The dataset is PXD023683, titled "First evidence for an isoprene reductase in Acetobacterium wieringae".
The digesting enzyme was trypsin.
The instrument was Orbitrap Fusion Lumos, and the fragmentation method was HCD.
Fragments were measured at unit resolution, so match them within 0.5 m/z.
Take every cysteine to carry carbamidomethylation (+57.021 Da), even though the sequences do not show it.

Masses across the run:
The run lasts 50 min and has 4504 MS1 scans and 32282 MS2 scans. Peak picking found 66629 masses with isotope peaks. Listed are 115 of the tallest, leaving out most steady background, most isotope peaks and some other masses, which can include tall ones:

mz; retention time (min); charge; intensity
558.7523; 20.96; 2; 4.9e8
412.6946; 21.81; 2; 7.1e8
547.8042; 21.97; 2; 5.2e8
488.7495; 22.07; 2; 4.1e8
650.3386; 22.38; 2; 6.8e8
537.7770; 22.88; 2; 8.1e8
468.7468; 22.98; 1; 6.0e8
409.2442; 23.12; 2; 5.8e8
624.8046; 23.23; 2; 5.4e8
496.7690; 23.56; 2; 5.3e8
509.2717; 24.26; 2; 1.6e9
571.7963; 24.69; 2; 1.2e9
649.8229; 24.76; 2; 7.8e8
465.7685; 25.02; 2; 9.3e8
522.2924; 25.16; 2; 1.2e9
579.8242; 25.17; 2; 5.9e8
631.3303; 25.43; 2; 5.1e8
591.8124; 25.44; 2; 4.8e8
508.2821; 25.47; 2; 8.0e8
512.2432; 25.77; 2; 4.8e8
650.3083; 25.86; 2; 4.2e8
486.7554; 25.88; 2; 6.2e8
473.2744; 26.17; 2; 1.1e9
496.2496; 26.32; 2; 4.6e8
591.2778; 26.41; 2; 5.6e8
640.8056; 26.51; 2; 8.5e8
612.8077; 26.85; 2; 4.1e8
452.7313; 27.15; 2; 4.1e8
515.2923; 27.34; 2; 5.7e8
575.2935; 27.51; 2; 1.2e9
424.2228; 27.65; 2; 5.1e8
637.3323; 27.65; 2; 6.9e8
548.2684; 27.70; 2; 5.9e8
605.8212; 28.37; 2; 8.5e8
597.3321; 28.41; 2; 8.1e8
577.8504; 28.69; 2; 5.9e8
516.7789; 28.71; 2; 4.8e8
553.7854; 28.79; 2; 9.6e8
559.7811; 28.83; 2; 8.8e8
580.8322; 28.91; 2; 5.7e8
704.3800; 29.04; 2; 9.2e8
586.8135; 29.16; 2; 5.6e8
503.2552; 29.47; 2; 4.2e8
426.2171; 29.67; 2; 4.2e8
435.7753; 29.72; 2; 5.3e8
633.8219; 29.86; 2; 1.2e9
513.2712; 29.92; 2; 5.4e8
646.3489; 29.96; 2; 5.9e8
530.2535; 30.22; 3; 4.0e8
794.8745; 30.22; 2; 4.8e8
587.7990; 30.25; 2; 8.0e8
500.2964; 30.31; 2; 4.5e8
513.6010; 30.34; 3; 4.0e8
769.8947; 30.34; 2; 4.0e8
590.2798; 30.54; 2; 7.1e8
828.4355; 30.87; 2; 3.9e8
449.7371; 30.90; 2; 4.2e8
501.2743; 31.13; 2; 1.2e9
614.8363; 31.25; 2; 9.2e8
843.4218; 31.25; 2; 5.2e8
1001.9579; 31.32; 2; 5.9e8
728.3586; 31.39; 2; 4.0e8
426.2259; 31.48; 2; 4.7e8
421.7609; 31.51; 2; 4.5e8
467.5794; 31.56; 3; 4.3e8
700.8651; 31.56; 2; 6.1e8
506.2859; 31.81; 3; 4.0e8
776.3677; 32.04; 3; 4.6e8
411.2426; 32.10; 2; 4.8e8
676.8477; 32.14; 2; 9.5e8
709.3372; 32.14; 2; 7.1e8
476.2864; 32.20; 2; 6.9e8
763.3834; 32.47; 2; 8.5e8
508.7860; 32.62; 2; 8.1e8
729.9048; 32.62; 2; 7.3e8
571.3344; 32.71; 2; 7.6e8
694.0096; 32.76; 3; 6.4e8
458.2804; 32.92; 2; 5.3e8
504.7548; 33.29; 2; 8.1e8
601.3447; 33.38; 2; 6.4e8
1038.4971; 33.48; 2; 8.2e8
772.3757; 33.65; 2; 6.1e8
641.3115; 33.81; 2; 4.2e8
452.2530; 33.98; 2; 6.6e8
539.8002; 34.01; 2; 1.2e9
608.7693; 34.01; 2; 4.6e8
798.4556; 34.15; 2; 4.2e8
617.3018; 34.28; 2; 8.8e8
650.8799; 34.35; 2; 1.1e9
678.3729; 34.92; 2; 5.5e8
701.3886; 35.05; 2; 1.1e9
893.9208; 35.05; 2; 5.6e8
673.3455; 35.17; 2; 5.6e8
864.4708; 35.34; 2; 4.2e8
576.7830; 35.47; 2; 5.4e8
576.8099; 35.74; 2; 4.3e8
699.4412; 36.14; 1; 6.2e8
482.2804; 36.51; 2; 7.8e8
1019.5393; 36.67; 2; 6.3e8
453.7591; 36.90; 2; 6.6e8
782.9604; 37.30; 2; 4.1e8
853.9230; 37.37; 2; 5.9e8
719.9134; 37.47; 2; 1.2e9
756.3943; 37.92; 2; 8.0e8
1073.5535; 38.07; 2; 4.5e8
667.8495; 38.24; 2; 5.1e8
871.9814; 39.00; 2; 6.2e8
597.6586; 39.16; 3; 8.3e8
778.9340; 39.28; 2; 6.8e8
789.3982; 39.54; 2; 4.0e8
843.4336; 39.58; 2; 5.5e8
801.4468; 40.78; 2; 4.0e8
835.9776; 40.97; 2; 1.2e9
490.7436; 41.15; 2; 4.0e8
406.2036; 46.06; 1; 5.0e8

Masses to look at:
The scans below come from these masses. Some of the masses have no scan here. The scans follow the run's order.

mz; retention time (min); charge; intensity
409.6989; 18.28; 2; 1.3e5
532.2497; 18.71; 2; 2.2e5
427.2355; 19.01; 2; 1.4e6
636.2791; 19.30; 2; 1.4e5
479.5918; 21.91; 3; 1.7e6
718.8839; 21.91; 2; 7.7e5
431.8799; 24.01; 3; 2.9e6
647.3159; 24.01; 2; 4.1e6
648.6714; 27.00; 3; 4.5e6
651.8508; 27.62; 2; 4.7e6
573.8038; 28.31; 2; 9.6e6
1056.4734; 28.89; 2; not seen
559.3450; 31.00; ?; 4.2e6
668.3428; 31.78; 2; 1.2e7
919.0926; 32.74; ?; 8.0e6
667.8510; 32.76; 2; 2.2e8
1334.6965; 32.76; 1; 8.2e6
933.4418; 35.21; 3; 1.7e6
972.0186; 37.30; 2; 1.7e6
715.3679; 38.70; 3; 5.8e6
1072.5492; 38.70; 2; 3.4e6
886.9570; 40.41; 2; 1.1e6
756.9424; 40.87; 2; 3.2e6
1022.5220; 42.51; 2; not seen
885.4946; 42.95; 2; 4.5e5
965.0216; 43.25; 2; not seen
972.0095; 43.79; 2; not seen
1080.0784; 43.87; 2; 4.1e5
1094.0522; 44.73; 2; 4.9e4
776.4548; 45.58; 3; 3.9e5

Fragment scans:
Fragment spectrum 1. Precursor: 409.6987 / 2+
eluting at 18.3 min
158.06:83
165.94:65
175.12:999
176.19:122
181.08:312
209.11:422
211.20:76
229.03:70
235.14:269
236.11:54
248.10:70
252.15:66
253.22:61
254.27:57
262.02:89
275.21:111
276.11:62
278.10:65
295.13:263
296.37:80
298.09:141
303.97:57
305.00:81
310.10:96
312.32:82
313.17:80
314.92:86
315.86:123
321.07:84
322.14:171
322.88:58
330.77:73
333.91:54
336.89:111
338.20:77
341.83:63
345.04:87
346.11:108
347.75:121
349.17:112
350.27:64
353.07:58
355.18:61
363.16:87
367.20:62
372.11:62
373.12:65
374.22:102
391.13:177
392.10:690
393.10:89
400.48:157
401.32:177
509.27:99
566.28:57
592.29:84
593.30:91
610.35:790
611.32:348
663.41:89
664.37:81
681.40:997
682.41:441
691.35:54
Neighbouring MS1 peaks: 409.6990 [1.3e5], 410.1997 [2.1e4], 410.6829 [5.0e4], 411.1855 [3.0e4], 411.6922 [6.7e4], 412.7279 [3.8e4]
Proposed peptide: HATGNYR
Reliability: 99%
Ions assigned: [(158.06, "y1-NH3"), (175.12, "y1"), (181.08, "a2"), (209.11, "b2"), (310.10, "b3"), (338.20, "y2"), (349.17, "b4-H2O"), (367.20, "b4"), (509.27, "y4"), (592.29, "y5-H2O"), (593.30, "y5-NH3"), (610.35, "y5"), (611.32, "y5 isotope"), (681.40, "y6"), (682.41, "y6 isotope")]

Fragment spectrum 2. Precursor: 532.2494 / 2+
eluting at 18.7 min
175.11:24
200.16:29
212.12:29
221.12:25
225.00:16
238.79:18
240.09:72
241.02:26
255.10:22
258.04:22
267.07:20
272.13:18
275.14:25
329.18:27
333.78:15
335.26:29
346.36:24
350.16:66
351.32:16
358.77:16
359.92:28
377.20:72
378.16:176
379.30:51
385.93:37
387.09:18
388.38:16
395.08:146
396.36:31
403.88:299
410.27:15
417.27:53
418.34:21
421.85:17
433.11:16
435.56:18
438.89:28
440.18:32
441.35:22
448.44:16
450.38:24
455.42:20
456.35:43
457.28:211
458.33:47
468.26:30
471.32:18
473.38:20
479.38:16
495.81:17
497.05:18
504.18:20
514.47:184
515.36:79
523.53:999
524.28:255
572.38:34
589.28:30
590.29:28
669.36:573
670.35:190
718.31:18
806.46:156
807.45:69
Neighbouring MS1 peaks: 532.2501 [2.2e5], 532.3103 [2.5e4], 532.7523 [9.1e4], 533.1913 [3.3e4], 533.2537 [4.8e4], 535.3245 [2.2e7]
Proposed peptide: QEHPDQGPR
Reliability: 99%
Ions assigned: [(175.11, "y1"), (240.09, "b2-H2O"), (258.04, "b2"), (329.18, "y3"), (377.20, "b3-H2O"), (378.16, "b3-NH3"), (379.30, "b3-NH3 isotope"), (395.08, "b3"), (403.88, "y7²⁺"), (457.28, "y4"), (458.33, "y4 isotope"), (468.26, "y8²⁺"), (523.53, "precursor-H2O²⁺"), (572.38, "y5"), (589.28, "b5-H2O"), (669.36, "y6"), (670.35, "y6 isotope"), (806.46, "y7"), (807.45, "y7 isotope")]

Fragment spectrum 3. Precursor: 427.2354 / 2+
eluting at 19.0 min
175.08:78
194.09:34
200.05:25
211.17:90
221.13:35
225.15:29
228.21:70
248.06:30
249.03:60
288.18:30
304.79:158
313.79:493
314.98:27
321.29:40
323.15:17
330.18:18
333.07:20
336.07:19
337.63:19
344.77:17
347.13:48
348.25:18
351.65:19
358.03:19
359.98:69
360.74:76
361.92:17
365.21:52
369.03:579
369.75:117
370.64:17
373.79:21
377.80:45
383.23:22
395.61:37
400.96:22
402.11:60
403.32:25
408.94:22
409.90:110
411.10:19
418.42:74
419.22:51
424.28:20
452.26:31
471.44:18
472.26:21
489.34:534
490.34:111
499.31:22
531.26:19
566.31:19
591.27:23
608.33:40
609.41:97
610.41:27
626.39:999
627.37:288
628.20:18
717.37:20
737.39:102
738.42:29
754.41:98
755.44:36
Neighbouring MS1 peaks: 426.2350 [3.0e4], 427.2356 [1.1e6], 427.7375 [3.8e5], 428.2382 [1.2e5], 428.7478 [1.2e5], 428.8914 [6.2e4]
Proposed peptide: VQHSNIR
Reliability: 99%
Ions assigned: [(175.08, "y1"), (200.05, "a2"), (211.17, "b2-NH3"), (228.21, "b2"), (288.18, "y2"), (304.79, "y5-H2O²⁺"), (313.79, "y5²⁺"), (347.13, "b3-H2O"), (365.21, "b3"), (424.28, "a4"), (452.26, "b4"), (472.26, "y4-NH3"), (489.34, "y4"), (490.34, "y4 isotope"), (566.31, "b5"), (608.33, "y5-H2O"), (609.41, "y5-NH3"), (610.41, "y5-NH3 isotope"), (626.39, "y5"), (627.37, "y5 isotope"), (737.39, "y6-NH3"), (738.42, "y6-NH3 isotope"), (754.41, "y6"), (755.44, "y6 isotope")]

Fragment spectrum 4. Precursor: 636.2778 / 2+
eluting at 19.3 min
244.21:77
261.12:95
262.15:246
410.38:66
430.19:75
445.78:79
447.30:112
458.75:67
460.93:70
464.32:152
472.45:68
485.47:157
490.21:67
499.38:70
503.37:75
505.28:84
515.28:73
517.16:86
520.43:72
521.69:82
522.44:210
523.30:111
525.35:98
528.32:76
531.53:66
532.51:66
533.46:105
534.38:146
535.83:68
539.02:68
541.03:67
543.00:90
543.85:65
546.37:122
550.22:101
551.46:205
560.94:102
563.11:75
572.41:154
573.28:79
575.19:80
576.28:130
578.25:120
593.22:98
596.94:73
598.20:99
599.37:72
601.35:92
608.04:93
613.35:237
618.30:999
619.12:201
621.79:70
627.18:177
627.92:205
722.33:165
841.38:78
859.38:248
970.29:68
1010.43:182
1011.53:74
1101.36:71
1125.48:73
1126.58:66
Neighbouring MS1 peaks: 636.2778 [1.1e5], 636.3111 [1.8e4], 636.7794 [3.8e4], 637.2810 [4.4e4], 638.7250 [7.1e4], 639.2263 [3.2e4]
Proposed peptide: GLNQHEESDDK
Reliability: 99%
Ions assigned: [(244.21, "y2-H2O"), (262.15, "y2"), (430.19, "y7²⁺"), (464.32, "y4"), (550.22, "b5"), (551.46, "y9²⁺"), (576.28, "y5-NH3"), (593.22, "y5"), (608.04, "y10²⁺"), (627.18, "precursor-H2O²⁺"), (722.33, "y6"), (841.38, "y7-H2O"), (859.38, "y7"), (1010.43, "b9"), (1011.53, "b9 isotope"), (1125.48, "b10"), (1126.58, "b10 isotope")]

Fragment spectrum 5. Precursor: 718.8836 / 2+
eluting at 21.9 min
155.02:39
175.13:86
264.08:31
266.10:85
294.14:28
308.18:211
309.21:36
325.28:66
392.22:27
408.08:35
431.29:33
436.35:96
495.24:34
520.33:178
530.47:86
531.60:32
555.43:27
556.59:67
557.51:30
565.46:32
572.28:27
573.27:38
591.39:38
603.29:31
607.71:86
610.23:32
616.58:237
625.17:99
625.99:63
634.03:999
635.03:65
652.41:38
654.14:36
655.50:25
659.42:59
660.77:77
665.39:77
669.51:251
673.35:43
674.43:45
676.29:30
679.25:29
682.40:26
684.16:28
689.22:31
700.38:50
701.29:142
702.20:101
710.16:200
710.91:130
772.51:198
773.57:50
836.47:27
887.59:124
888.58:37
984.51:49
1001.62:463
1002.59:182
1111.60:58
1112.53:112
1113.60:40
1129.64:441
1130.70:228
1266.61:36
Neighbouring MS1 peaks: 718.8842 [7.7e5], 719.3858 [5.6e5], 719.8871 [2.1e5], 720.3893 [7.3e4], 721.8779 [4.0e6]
Proposed peptide: VAHQNDLEVQKR
Reliability: 99%
Ions assigned: [(175.13, "y1"), (308.18, "b3"), (431.29, "y3"), (436.35, "b4"), (530.47, "y4"), (531.60, "y4 isotope"), (565.46, "y9²⁺"), (634.03, "y10²⁺"), (659.42, "y5"), (665.39, "b6"), (669.51, "y11²⁺"), (710.16, "precursor-H2O²⁺"), (772.51, "y6"), (773.57, "y6 isotope"), (887.59, "y7"), (888.58, "y7 isotope"), (984.51, "y8-NH3"), (1001.62, "y8"), (1002.59, "y8 isotope"), (1111.60, "y9-H2O"), (1129.64, "y9"), (1130.70, "y9 isotope")]

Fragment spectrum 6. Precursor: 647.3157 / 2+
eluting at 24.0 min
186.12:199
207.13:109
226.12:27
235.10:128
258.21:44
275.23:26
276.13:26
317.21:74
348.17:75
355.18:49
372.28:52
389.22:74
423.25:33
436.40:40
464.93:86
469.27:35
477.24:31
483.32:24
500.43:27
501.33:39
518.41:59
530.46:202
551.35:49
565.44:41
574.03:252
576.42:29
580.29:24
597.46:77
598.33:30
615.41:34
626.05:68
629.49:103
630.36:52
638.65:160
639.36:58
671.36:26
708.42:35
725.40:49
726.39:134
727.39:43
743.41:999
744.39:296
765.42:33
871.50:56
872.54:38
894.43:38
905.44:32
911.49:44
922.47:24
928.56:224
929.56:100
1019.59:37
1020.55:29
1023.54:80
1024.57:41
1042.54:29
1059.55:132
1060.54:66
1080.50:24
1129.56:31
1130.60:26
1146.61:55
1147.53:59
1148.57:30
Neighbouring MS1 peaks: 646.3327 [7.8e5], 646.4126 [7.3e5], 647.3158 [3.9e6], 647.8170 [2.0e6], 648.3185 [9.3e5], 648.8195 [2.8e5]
Proposed peptide: FSMGKPQENQK
Reliability: 99%
Ions assigned: [(207.13, "a2"), (235.10, "b2"), (258.21, "y2-NH3"), (275.23, "y2"), (348.17, "b3-H2O"), (389.22, "y3"), (423.25, "b4"), (436.40, "y7²⁺"), (464.93, "y8²⁺"), (518.41, "y4"), (530.46, "y9²⁺"), (551.35, "b5"), (574.03, "y10²⁺"), (638.65, "precursor-H2O²⁺"), (725.40, "y6-H2O"), (726.39, "y6-NH3"), (727.39, "y6-NH3 isotope"), (743.41, "y6"), (744.39, "y6 isotope"), (871.50, "y7"), (872.54, "y7 isotope"), (905.44, "b8"), (911.49, "y8-NH3"), (928.56, "y8"), (929.56, "y8 isotope"), (1019.59, "b9"), (1020.55, "b9 isotope"), (1042.54, "y9-NH3"), (1059.55, "y9"), (1060.54, "y9 isotope"), (1146.61, "y10"), (1147.53, "b10"), (1148.57, "b10 isotope")]

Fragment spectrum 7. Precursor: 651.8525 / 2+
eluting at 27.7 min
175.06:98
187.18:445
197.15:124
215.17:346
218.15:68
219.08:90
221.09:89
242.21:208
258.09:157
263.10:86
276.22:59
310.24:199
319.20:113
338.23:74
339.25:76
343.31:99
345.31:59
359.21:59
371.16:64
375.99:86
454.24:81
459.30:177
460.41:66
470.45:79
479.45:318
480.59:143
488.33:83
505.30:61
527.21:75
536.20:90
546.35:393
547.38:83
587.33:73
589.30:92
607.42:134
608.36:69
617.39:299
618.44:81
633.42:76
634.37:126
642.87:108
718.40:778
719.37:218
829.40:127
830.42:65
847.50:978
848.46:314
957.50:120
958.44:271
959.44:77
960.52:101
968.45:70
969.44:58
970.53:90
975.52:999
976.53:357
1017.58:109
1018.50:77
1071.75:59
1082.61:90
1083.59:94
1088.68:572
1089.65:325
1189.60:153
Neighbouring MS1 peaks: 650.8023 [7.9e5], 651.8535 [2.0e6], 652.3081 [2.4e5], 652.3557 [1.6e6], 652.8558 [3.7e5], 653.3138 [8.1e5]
Proposed peptide: ITIQETASGQVR
Reliability: 99%
Ions assigned: [(175.06, "y1"), (187.18, "a2"), (197.15, "b2-H2O"), (215.17, "b2"), (310.24, "b3-H2O"), (459.30, "y4"), (460.41, "y4 isotope"), (479.45, "y9-H2O²⁺"), (488.33, "y9²⁺"), (546.35, "y5"), (547.38, "y5 isotope"), (617.39, "y6"), (618.44, "y6 isotope"), (642.87, "precursor-H2O²⁺"), (718.40, "y7"), (719.37, "y7 isotope"), (829.40, "y8-H2O"), (847.50, "y8"), (848.46, "y8 isotope"), (957.50, "y9-H2O"), (958.44, "y9-NH3"), (959.44, "y9-NH3 isotope"), (975.52, "y9"), (976.53, "y9 isotope"), (1088.68, "y10"), (1089.65, "y10 isotope"), (1189.60, "y11")]

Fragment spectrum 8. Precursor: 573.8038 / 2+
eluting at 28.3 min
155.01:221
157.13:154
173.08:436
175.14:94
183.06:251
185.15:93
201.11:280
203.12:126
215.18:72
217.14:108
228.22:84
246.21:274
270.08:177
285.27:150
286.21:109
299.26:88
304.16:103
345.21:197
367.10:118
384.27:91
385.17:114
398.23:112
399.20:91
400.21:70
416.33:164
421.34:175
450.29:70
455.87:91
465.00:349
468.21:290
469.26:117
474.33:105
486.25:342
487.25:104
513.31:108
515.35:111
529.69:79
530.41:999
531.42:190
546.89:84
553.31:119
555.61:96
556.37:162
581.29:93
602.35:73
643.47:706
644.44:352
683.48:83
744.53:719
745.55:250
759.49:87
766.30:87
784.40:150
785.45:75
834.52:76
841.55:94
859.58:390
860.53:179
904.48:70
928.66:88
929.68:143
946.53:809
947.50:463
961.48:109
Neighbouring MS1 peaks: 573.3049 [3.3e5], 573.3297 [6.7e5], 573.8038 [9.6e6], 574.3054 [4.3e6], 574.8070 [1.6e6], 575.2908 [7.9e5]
Proposed peptide: EASDTINAVVK
Reliability: 99%
Ions assigned: [(173.08, "a2"), (183.06, "b2-H2O"), (201.11, "b2"), (228.22, "y2-H2O"), (246.21, "y2"), (270.08, "b3-H2O"), (345.21, "y3"), (385.17, "b4-H2O"), (398.23, "y4-H2O"), (416.33, "y4"), (486.25, "b5-H2O"), (487.25, "b5-H2O isotope"), (513.31, "y5-NH3"), (530.41, "y5"), (531.42, "y5 isotope"), (643.47, "y6"), (644.44, "y6 isotope"), (744.53, "y7"), (745.55, "y7 isotope"), (784.40, "b8-H2O"), (841.55, "y8-H2O"), (859.58, "y8"), (860.53, "y8 isotope"), (946.53, "y9"), (947.50, "y9 isotope")]

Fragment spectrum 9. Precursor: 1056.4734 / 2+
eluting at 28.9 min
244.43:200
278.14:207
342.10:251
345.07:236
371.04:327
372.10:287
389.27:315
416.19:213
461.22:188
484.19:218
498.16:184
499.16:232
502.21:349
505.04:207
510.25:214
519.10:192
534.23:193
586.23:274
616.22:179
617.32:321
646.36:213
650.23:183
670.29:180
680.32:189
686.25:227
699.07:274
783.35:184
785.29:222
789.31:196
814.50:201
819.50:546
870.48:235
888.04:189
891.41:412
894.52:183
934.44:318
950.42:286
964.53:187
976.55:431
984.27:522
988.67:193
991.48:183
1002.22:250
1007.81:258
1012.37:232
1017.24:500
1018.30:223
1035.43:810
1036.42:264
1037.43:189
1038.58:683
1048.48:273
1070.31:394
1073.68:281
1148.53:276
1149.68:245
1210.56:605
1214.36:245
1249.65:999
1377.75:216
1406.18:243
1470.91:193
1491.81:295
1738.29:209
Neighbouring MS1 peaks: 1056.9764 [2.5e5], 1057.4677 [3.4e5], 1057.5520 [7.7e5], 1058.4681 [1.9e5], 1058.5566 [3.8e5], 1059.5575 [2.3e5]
Proposed peptide: VNYDENGATLTDSDDLQNK
Reliability: 99%
Ions assigned: [(389.27, "y3"), (502.21, "y4"), (617.32, "y5"), (680.32, "y13-H2O²⁺"), (819.50, "y7"), (934.44, "y8"), (964.53, "b9"), (1035.43, "y9"), (1036.42, "y9 isotope"), (1148.53, "y10"), (1149.68, "y10 isotope"), (1249.65, "y11"), (1377.75, "y13"), (1491.81, "y14")]

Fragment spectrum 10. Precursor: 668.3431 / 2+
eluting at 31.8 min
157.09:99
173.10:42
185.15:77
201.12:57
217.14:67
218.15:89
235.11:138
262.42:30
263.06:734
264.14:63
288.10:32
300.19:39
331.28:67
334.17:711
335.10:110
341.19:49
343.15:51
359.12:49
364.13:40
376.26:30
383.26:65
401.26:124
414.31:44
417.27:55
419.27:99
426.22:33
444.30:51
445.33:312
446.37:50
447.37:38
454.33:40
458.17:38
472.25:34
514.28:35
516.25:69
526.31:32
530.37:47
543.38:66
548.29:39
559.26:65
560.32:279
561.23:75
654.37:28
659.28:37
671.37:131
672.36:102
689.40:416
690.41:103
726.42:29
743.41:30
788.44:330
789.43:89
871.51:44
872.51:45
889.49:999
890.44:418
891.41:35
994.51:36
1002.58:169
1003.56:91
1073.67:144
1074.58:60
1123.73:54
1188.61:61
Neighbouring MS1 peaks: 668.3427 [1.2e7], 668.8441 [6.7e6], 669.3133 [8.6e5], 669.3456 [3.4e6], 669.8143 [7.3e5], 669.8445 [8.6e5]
Proposed peptide: FDAITVEN(+0.98)NIAK
Reliability: 80%
Runners-up: FDAITVENN(+0.98)IAK 20%
Ions assigned (best match): [(201.12, "y2-NH3"), (218.15, "y2"), (235.11, "a2"), (263.06, "b2"), (331.28, "y3"), (334.17, "b3"), (419.27, "a4"), (445.33, "y4"), (446.37, "y4 isotope"), (530.37, "b5-H2O"), (543.38, "y5-NH3"), (548.29, "b5"), (560.32, "y5"), (561.23, "y5 isotope"), (671.37, "y6-H2O"), (689.40, "y6"), (690.41, "y6 isotope"), (788.44, "y7"), (789.43, "y7 isotope"), (871.51, "y8-H2O"), (872.51, "y8-NH3"), (889.49, "y8"), (890.44, "y8 isotope"), (891.41, "b8"), (1002.58, "y9"), (1003.56, "y9 isotope"), (1073.67, "y10"), (1074.58, "y10 isotope"), (1188.61, "y11")]

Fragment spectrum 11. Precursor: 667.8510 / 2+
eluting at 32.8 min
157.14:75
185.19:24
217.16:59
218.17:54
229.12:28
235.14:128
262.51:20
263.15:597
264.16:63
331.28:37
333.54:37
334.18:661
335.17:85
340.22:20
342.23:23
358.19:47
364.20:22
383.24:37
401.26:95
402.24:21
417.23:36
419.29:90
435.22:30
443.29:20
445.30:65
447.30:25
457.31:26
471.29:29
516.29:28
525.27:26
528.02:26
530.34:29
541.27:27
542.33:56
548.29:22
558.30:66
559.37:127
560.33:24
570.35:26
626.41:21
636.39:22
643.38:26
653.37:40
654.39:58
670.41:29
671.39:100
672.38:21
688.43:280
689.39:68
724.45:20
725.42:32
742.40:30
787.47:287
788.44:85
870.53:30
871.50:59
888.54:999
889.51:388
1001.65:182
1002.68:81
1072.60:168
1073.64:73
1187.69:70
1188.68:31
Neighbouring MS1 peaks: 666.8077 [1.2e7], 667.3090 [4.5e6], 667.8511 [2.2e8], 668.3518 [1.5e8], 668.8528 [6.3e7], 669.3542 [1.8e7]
Proposed peptide: FDAITVENNIAK
Reliability: 99%
Ions assigned: [(218.17, "y2"), (235.14, "a2"), (263.15, "b2"), (331.28, "y3"), (334.18, "b3"), (419.29, "a4"), (445.30, "y4"), (447.30, "b4"), (530.34, "b5-H2O"), (541.27, "y5-H2O"), (542.33, "y5-NH3"), (548.29, "b5"), (559.37, "y5"), (560.33, "y5 isotope"), (670.41, "y6-H2O"), (671.39, "y6-NH3"), (672.38, "y6-NH3 isotope"), (688.43, "y6"), (689.39, "y6 isotope"), (787.47, "y7"), (788.44, "y7 isotope"), (870.53, "y8-H2O"), (871.50, "y8-NH3"), (888.54, "y8"), (889.51, "y8 isotope"), (1001.65, "y9"), (1002.68, "y9 isotope"), (1072.60, "y10"), (1073.64, "y10 isotope"), (1187.69, "y11")]

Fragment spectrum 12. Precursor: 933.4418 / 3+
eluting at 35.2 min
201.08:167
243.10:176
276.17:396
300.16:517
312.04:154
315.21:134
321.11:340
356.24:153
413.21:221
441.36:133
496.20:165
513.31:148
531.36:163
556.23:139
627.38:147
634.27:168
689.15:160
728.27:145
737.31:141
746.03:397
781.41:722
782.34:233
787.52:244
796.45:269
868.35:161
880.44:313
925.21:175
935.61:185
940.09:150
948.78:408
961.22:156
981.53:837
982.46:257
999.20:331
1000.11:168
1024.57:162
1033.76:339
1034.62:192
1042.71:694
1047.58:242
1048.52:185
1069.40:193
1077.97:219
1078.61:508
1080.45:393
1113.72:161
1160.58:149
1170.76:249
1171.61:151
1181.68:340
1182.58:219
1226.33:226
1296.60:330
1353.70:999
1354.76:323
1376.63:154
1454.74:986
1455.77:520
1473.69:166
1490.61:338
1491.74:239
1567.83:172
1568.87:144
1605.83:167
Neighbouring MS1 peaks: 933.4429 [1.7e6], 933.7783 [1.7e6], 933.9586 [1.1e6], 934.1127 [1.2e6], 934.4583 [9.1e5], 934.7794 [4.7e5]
Proposed peptide: LSEENAASTYEINSEINHFTQVSSK
Reliability: 99%
Ions assigned: [(201.08, "b2"), (321.11, "y3"), (531.36, "y5-NH3"), (556.23, "b5-NH3"), (689.15, "y12²⁺"), (746.03, "y13²⁺"), (796.45, "y7"), (948.78, "y16²⁺"), (999.20, "y17²⁺"), (1042.71, "y18²⁺"), (1047.58, "y9"), (1048.52, "y9 isotope"), (1077.97, "y19²⁺"), (1113.72, "y20²⁺"), (1160.58, "y10"), (1170.76, "y21²⁺"), (1376.63, "y12"), (1473.69, "y13-NH3"), (1490.61, "y13"), (1491.74, "y13 isotope")]

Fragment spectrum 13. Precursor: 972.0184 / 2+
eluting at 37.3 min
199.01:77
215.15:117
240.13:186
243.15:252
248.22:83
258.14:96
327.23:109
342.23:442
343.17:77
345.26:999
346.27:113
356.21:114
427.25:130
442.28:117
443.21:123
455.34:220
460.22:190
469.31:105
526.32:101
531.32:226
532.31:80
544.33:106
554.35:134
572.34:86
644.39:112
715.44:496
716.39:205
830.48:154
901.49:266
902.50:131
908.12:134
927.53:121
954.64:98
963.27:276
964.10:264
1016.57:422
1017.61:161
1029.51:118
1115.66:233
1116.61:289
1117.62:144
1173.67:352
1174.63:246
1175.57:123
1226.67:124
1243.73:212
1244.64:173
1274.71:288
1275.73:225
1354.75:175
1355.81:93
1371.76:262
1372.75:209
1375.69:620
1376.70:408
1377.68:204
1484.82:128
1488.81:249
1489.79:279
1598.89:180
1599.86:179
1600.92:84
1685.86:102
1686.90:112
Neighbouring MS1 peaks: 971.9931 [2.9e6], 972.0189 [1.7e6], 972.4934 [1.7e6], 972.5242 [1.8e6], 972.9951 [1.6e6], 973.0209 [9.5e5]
Proposed peptide: ELVIITTGSQGEPMAALGR
Reliability: 99%
Ions assigned: [(215.15, "a2 or y2-NH3"), (243.15, "b2"), (327.23, "y3-H2O"), (342.23, "b3"), (345.26, "y3"), (427.25, "a4"), (455.34, "b4"), (469.31, "y5-H2O"), (715.44, "y7"), (716.39, "y7 isotope"), (901.49, "y9"), (902.50, "y9 isotope"), (963.27, "precursor-H2O²⁺"), (1029.51, "y10"), (1116.61, "y11"), (1117.62, "y11 isotope"), (1173.67, "y12"), (1174.63, "y12 isotope"), (1274.71, "y13"), (1275.73, "y13 isotope"), (1375.69, "y14"), (1376.70, "y14 isotope"), (1488.81, "y15"), (1489.79, "y15 isotope"), (1598.89, "b16"), (1599.86, "b16 isotope")]

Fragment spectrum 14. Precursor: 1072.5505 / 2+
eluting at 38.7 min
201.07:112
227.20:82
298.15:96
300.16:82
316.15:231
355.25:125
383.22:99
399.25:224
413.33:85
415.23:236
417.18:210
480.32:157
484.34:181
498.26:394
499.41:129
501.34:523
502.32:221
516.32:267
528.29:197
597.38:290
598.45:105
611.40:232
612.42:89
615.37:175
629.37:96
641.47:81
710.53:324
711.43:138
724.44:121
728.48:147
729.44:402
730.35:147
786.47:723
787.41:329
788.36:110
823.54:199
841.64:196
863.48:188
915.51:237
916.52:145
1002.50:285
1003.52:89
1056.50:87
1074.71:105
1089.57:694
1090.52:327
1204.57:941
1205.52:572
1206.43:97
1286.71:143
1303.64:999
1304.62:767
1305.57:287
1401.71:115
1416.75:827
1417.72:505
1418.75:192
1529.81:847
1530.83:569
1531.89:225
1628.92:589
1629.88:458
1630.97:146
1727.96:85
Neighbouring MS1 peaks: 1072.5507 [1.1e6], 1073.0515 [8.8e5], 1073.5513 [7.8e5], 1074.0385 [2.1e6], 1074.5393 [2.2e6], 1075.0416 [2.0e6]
Proposed peptide: TVDTVVLLVDSSEGPMPQTR
Reliability: 99%
Ions assigned: [(201.07, "b2"), (298.15, "b3-H2O"), (316.15, "b3"), (399.25, "b4-H2O"), (417.18, "b4"), (484.34, "y4-NH3"), (498.26, "b5-H2O"), (499.41, "b5-H2O isotope"), (501.34, "y4"), (502.32, "y4 isotope"), (516.32, "b5"), (597.38, "b6-H2O"), (598.45, "b6-H2O isotope"), (615.37, "b6"), (710.53, "b7-H2O"), (728.48, "b7"), (729.44, "y6"), (730.35, "y6 isotope"), (786.47, "y7"), (787.41, "y7 isotope"), (823.54, "b8-H2O"), (841.64, "b8"), (915.51, "y8"), (916.52, "y8 isotope"), (1002.50, "y9"), (1003.52, "y9 isotope"), (1089.57, "y10"), (1090.52, "y10 isotope"), (1204.57, "y11"), (1205.52, "y11 isotope"), (1286.71, "y12-NH3"), (1303.64, "y12"), (1304.62, "y12 isotope"), (1416.75, "y13"), (1417.72, "y13 isotope"), (1529.81, "y14"), (1530.83, "y14 isotope"), (1628.92, "y15"), (1629.88, "y15 isotope"), (1727.96, "y16")]

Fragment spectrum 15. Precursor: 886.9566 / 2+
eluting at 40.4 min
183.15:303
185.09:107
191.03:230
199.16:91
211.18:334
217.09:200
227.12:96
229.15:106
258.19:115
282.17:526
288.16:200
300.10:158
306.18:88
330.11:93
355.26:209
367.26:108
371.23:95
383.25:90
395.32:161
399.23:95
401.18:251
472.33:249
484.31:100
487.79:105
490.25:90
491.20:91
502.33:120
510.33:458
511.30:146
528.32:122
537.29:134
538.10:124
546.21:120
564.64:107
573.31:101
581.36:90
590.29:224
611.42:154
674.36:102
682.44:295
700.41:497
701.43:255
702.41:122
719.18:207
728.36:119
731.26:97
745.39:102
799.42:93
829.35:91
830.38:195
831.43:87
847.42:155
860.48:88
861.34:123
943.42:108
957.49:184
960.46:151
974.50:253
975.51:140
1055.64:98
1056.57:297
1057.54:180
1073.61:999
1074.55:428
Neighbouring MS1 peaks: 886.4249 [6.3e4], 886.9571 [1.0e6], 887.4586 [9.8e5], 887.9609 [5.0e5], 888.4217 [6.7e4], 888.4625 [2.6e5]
Proposed peptide: ILQENFDNVPIALDTA
Reliability: 50%
Runners-up: LLQENFDNVPIALDTA 50%
Ions assigned (best match): [(191.03, "y2"), (199.16, "a2"), (227.12, "b2"), (288.16, "y3-H2O"), (306.18, "y3"), (355.26, "b3"), (401.18, "y4-H2O"), (484.31, "b4"), (490.25, "y5"), (581.36, "b5-NH3"), (682.44, "y7-H2O"), (700.41, "y7"), (701.43, "y7 isotope"), (728.36, "b6-NH3"), (745.39, "b6"), (799.42, "y8"), (860.48, "b7"), (957.49, "b8-NH3"), (974.50, "b8"), (975.51, "b8 isotope"), (1055.64, "b9-H2O"), (1056.57, "b9-NH3"), (1057.54, "b9-NH3 isotope"), (1073.61, "b9"), (1074.55, "b9 isotope")]

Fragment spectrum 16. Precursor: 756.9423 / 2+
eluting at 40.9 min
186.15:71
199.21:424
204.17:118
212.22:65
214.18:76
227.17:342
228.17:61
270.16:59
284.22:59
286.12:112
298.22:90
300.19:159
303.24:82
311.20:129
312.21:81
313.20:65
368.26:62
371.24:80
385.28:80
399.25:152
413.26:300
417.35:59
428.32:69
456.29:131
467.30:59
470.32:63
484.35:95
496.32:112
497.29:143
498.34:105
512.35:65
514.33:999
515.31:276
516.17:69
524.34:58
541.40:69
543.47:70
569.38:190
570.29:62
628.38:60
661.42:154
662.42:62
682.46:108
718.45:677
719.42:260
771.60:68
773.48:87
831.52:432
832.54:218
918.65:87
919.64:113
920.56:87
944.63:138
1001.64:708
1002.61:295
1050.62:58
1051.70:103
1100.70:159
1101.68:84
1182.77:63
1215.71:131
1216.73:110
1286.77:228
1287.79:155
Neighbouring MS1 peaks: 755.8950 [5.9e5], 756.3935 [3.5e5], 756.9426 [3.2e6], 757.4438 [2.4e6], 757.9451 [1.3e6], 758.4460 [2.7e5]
Proposed peptide: LLADVGLIGFPNVGK
Reliability: 99%
Ions assigned: [(186.15, "y2-H2O"), (199.21, "a2"), (204.17, "y2"), (227.17, "b2"), (270.16, "a3"), (286.12, "y3-NH3"), (298.22, "b3"), (303.24, "y3"), (385.28, "a4"), (399.25, "y4-H2O"), (413.26, "b4"), (417.35, "y4"), (484.35, "a5"), (496.32, "y5-H2O"), (497.29, "y5-NH3"), (512.35, "b5"), (514.33, "y5"), (515.31, "y5 isotope"), (541.40, "a6"), (569.38, "b6"), (570.29, "b6 isotope"), (661.42, "y6"), (662.42, "y6 isotope"), (682.46, "b7"), (718.45, "y7"), (719.42, "y7 isotope"), (831.52, "y8"), (832.54, "y8 isotope"), (944.63, "y9"), (1001.64, "y10"), (1002.61, "y10 isotope"), (1100.70, "y11"), (1101.68, "y11 isotope"), (1182.77, "a12"), (1215.71, "y12"), (1216.73, "y12 isotope"), (1286.77, "y13"), (1287.79, "y13 isotope")]

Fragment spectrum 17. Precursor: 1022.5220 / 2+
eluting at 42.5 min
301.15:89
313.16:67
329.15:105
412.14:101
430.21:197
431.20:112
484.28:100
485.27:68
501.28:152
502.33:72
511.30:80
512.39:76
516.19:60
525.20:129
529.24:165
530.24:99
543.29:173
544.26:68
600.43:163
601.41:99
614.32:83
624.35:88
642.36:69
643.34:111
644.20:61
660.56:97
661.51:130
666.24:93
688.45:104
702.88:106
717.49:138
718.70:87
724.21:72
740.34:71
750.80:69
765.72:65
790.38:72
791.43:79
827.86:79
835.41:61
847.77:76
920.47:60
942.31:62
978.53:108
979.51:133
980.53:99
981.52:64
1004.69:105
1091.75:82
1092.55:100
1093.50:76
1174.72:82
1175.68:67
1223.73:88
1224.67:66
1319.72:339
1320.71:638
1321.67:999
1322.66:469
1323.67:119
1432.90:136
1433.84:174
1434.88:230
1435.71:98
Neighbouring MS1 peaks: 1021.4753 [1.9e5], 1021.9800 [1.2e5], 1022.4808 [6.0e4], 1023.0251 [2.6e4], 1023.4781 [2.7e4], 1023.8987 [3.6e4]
Proposed peptide: no reliable match

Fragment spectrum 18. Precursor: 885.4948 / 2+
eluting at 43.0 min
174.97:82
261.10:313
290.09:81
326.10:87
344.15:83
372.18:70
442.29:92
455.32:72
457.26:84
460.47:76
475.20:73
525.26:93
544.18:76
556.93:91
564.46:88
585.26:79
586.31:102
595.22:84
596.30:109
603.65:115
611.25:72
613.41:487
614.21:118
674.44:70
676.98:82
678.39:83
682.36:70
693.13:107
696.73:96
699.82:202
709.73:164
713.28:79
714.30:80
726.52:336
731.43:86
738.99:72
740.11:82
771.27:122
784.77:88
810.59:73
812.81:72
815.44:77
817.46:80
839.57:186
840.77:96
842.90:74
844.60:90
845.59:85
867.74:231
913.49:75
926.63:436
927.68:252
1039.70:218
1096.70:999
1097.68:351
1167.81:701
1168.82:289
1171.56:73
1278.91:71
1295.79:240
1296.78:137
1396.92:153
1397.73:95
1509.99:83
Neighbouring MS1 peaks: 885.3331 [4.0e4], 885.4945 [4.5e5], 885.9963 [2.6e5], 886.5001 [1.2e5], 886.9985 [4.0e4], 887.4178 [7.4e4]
Proposed peptide: MELTQAGLSILPIIDR
Reliability: 99%
Ions assigned: [(261.10, "b2"), (290.09, "y2"), (457.26, "b4-H2O"), (475.20, "b4"), (585.26, "b5-H2O"), (586.31, "b5-NH3"), (596.30, "y5-NH3"), (613.41, "y5"), (614.21, "y5 isotope"), (674.44, "b6"), (713.28, "b7-H2O"), (714.30, "b7-NH3"), (726.52, "y6"), (731.43, "b7"), (839.57, "y7"), (840.77, "y7 isotope"), (844.60, "b8"), (913.49, "b9-H2O"), (926.63, "y8"), (927.68, "y8 isotope"), (1039.70, "y9"), (1096.70, "y10"), (1097.68, "y10 isotope"), (1167.81, "y11"), (1168.82, "y11 isotope"), (1278.91, "y12-NH3"), (1295.79, "y12"), (1296.78, "y12 isotope"), (1396.92, "y13"), (1397.73, "y13 isotope"), (1509.99, "y14")]

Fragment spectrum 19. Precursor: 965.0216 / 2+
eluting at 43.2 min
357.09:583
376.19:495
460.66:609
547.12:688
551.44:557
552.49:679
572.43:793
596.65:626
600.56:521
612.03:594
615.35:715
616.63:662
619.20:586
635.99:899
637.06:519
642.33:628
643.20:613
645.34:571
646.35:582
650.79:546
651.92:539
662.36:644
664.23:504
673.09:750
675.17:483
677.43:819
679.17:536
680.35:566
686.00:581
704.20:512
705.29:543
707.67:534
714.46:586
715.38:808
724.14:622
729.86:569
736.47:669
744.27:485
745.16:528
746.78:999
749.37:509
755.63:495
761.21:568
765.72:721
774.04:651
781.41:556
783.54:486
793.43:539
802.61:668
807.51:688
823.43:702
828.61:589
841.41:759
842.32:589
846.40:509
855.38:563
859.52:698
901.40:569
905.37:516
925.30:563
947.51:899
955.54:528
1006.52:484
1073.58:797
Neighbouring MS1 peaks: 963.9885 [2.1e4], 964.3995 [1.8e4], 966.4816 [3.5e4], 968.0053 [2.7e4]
Proposed peptide: no confident match

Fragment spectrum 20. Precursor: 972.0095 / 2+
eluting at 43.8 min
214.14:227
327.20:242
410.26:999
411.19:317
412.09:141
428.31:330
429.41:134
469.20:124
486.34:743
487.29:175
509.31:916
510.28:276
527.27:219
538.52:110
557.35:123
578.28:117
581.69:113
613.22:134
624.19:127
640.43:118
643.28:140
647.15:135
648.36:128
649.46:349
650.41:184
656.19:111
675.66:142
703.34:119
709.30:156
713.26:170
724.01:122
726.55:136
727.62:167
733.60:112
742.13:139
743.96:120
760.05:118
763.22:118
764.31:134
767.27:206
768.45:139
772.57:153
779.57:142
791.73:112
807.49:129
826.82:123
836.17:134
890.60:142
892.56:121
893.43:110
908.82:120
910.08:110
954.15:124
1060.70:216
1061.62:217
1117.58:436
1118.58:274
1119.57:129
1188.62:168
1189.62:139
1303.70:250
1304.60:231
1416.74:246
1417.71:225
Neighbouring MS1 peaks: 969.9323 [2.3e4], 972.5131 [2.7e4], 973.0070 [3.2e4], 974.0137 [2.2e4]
Proposed peptide: (+43.01)-GIITVLDAGPAQDYPLEK
Reliability: 90%
Ions assigned: [(214.14, "b2"), (327.20, "b3"), (410.26, "b4-H2O"), (411.19, "b4-H2O isotope"), (428.31, "b4"), (429.41, "b4 isotope"), (486.34, "y4"), (487.29, "y4 isotope"), (509.31, "b5-H2O"), (510.28, "b5-H2O isotope"), (527.27, "b5"), (640.43, "b6"), (649.46, "y5"), (650.41, "y5 isotope"), (764.31, "y6"), (892.56, "y7"), (1060.70, "y9"), (1117.58, "y10"), (1118.58, "y10 isotope"), (1188.62, "y11"), (1189.62, "y11 isotope"), (1303.70, "y12"), (1304.60, "y12 isotope"), (1416.74, "y13"), (1417.71, "y13 isotope")]

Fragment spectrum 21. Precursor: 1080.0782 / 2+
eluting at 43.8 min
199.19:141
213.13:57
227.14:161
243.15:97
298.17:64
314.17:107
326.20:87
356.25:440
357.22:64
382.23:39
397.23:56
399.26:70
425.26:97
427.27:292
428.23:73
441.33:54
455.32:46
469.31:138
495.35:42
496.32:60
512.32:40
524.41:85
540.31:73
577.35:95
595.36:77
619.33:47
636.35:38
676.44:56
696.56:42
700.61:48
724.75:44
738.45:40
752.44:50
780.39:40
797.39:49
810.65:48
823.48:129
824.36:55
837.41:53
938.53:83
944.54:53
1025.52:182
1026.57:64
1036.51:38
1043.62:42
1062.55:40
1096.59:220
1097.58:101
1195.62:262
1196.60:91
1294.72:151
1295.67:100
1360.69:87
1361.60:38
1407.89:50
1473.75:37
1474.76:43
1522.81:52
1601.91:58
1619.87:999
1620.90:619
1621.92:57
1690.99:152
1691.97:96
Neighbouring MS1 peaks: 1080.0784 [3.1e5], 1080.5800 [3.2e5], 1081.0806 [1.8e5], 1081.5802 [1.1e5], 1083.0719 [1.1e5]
Proposed peptide: IIELAPDIVVASDFVSDDIK
Reliability: 99%
Ions assigned: [(199.19, "a2"), (227.14, "b2"), (243.15, "y2-NH3"), (356.25, "b3"), (441.33, "a4"), (469.31, "b4"), (512.32, "a5"), (540.31, "b5"), (577.35, "y5"), (619.33, "b6-H2O"), (676.44, "y6"), (752.44, "b7"), (810.65, "y15²⁺"), (823.48, "y7"), (824.36, "y7 isotope"), (938.53, "y8"), (1025.52, "y9"), (1026.57, "y9 isotope"), (1096.59, "y10"), (1097.58, "y10 isotope"), (1195.62, "y11"), (1196.60, "y11 isotope"), (1294.72, "y12"), (1295.67, "y12 isotope"), (1407.89, "y13"), (1522.81, "y14"), (1601.91, "y15-H2O"), (1619.87, "y15"), (1620.90, "y15 isotope"), (1690.99, "y16"), (1691.97, "y16 isotope")]

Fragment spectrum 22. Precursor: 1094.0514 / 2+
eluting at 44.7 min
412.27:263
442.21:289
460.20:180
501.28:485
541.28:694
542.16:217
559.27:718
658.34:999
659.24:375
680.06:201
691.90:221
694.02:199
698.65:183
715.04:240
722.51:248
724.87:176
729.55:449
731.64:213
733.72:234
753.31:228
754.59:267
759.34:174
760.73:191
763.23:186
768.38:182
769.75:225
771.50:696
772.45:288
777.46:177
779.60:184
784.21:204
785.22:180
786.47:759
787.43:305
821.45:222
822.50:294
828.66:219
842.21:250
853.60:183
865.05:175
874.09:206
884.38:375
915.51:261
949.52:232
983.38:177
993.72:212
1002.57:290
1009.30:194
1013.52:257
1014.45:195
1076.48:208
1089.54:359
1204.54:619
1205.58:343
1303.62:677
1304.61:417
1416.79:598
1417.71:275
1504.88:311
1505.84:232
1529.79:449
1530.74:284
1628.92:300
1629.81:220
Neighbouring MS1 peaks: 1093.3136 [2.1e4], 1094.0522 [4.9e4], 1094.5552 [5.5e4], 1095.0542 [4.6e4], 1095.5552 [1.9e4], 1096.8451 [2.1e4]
Relative to scan 14, this peptide measures about 43.00 Da heavier. Recurring here: scan 14's y8, y9, y10, y11, y12, y13, y14 and y15. Shifted by that mass: that scan's b4 to 460.20, b5 to 559.27, b6 to 658.34, b7 to 771.50.
Proposed peptide: (+43.01)-TVDTVVLLVDSSEGPMPQTR
Reliability: 80%
Ions assigned: [(442.21, "b4-H2O"), (460.20, "b4"), (501.28, "y4"), (541.28, "b5-H2O"), (542.16, "b5-H2O isotope"), (559.27, "b5"), (658.34, "b6"), (659.24, "b6 isotope"), (729.55, "y6"), (768.38, "y7-H2O"), (771.50, "b7"), (772.45, "b7 isotope"), (786.47, "y7"), (787.43, "y7 isotope"), (915.51, "y8"), (1002.57, "y9"), (1089.54, "y10"), (1204.54, "y11"), (1205.58, "y11 isotope"), (1303.62, "y12"), (1304.61, "y12 isotope"), (1416.79, "y13"), (1417.71, "y13 isotope"), (1529.79, "y14"), (1530.74, "y14 isotope"), (1628.92, "y15"), (1629.81, "y15 isotope")]

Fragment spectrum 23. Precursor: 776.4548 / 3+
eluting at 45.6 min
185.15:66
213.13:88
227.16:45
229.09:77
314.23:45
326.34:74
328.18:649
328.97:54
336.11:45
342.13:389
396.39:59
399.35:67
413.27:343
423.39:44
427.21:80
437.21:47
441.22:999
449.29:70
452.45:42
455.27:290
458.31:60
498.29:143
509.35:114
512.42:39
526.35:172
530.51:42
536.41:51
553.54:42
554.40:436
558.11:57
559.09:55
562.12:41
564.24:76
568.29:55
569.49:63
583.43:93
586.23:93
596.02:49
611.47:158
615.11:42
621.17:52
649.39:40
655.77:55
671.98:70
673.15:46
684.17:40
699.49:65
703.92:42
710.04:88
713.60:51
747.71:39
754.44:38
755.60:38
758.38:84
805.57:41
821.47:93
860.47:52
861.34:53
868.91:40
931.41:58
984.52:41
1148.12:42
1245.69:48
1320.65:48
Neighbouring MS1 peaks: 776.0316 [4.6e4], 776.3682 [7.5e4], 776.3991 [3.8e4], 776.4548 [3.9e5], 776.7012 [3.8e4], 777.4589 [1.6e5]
Proposed peptide: no confident match

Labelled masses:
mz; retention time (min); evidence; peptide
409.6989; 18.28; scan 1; HATGNYR
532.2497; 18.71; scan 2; QEHPDQGPR
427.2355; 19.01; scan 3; VQHSNIR
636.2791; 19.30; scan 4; GLNQHEESDDK
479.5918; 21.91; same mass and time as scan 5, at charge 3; VAHQNDLEVQKR
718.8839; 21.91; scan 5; VAHQNDLEVQKR
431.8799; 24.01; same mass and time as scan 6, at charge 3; FSMGKPQENQK
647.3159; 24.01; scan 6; FSMGKPQENQK
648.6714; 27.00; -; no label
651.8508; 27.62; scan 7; ITIQETASGQVR
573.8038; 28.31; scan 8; EASDTINAVVK
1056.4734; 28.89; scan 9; VNYDENGATLTDSDDLQNK
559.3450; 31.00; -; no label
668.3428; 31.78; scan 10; FDAITVEN(+0.98)NIAK (site uncertain)
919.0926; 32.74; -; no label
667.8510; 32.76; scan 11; FDAITVENNIAK
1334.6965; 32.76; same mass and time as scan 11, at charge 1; FDAITVENNIAK
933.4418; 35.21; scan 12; LSEENAASTYEINSEINHFTQVSSK
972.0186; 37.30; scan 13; ELVIITTGSQGEPMAALGR
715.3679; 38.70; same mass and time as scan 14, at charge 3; TVDTVVLLVDSSEGPMPQTR
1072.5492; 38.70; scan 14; TVDTVVLLVDSSEGPMPQTR
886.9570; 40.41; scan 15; ILQENFDNVPIALDTA (I or L uncertain)
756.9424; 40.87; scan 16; LLADVGLIGFPNVGK
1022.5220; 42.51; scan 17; no label
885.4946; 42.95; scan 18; MELTQAGLSILPIIDR
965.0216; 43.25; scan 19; no label
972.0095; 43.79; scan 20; (+43.01)-GIITVLDAGPAQDYPLEK
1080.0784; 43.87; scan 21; IIELAPDIVVASDFVSDDIK
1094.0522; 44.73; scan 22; (+43.01)-TVDTVVLLVDSSEGPMPQTR (uncertain)
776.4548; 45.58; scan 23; no label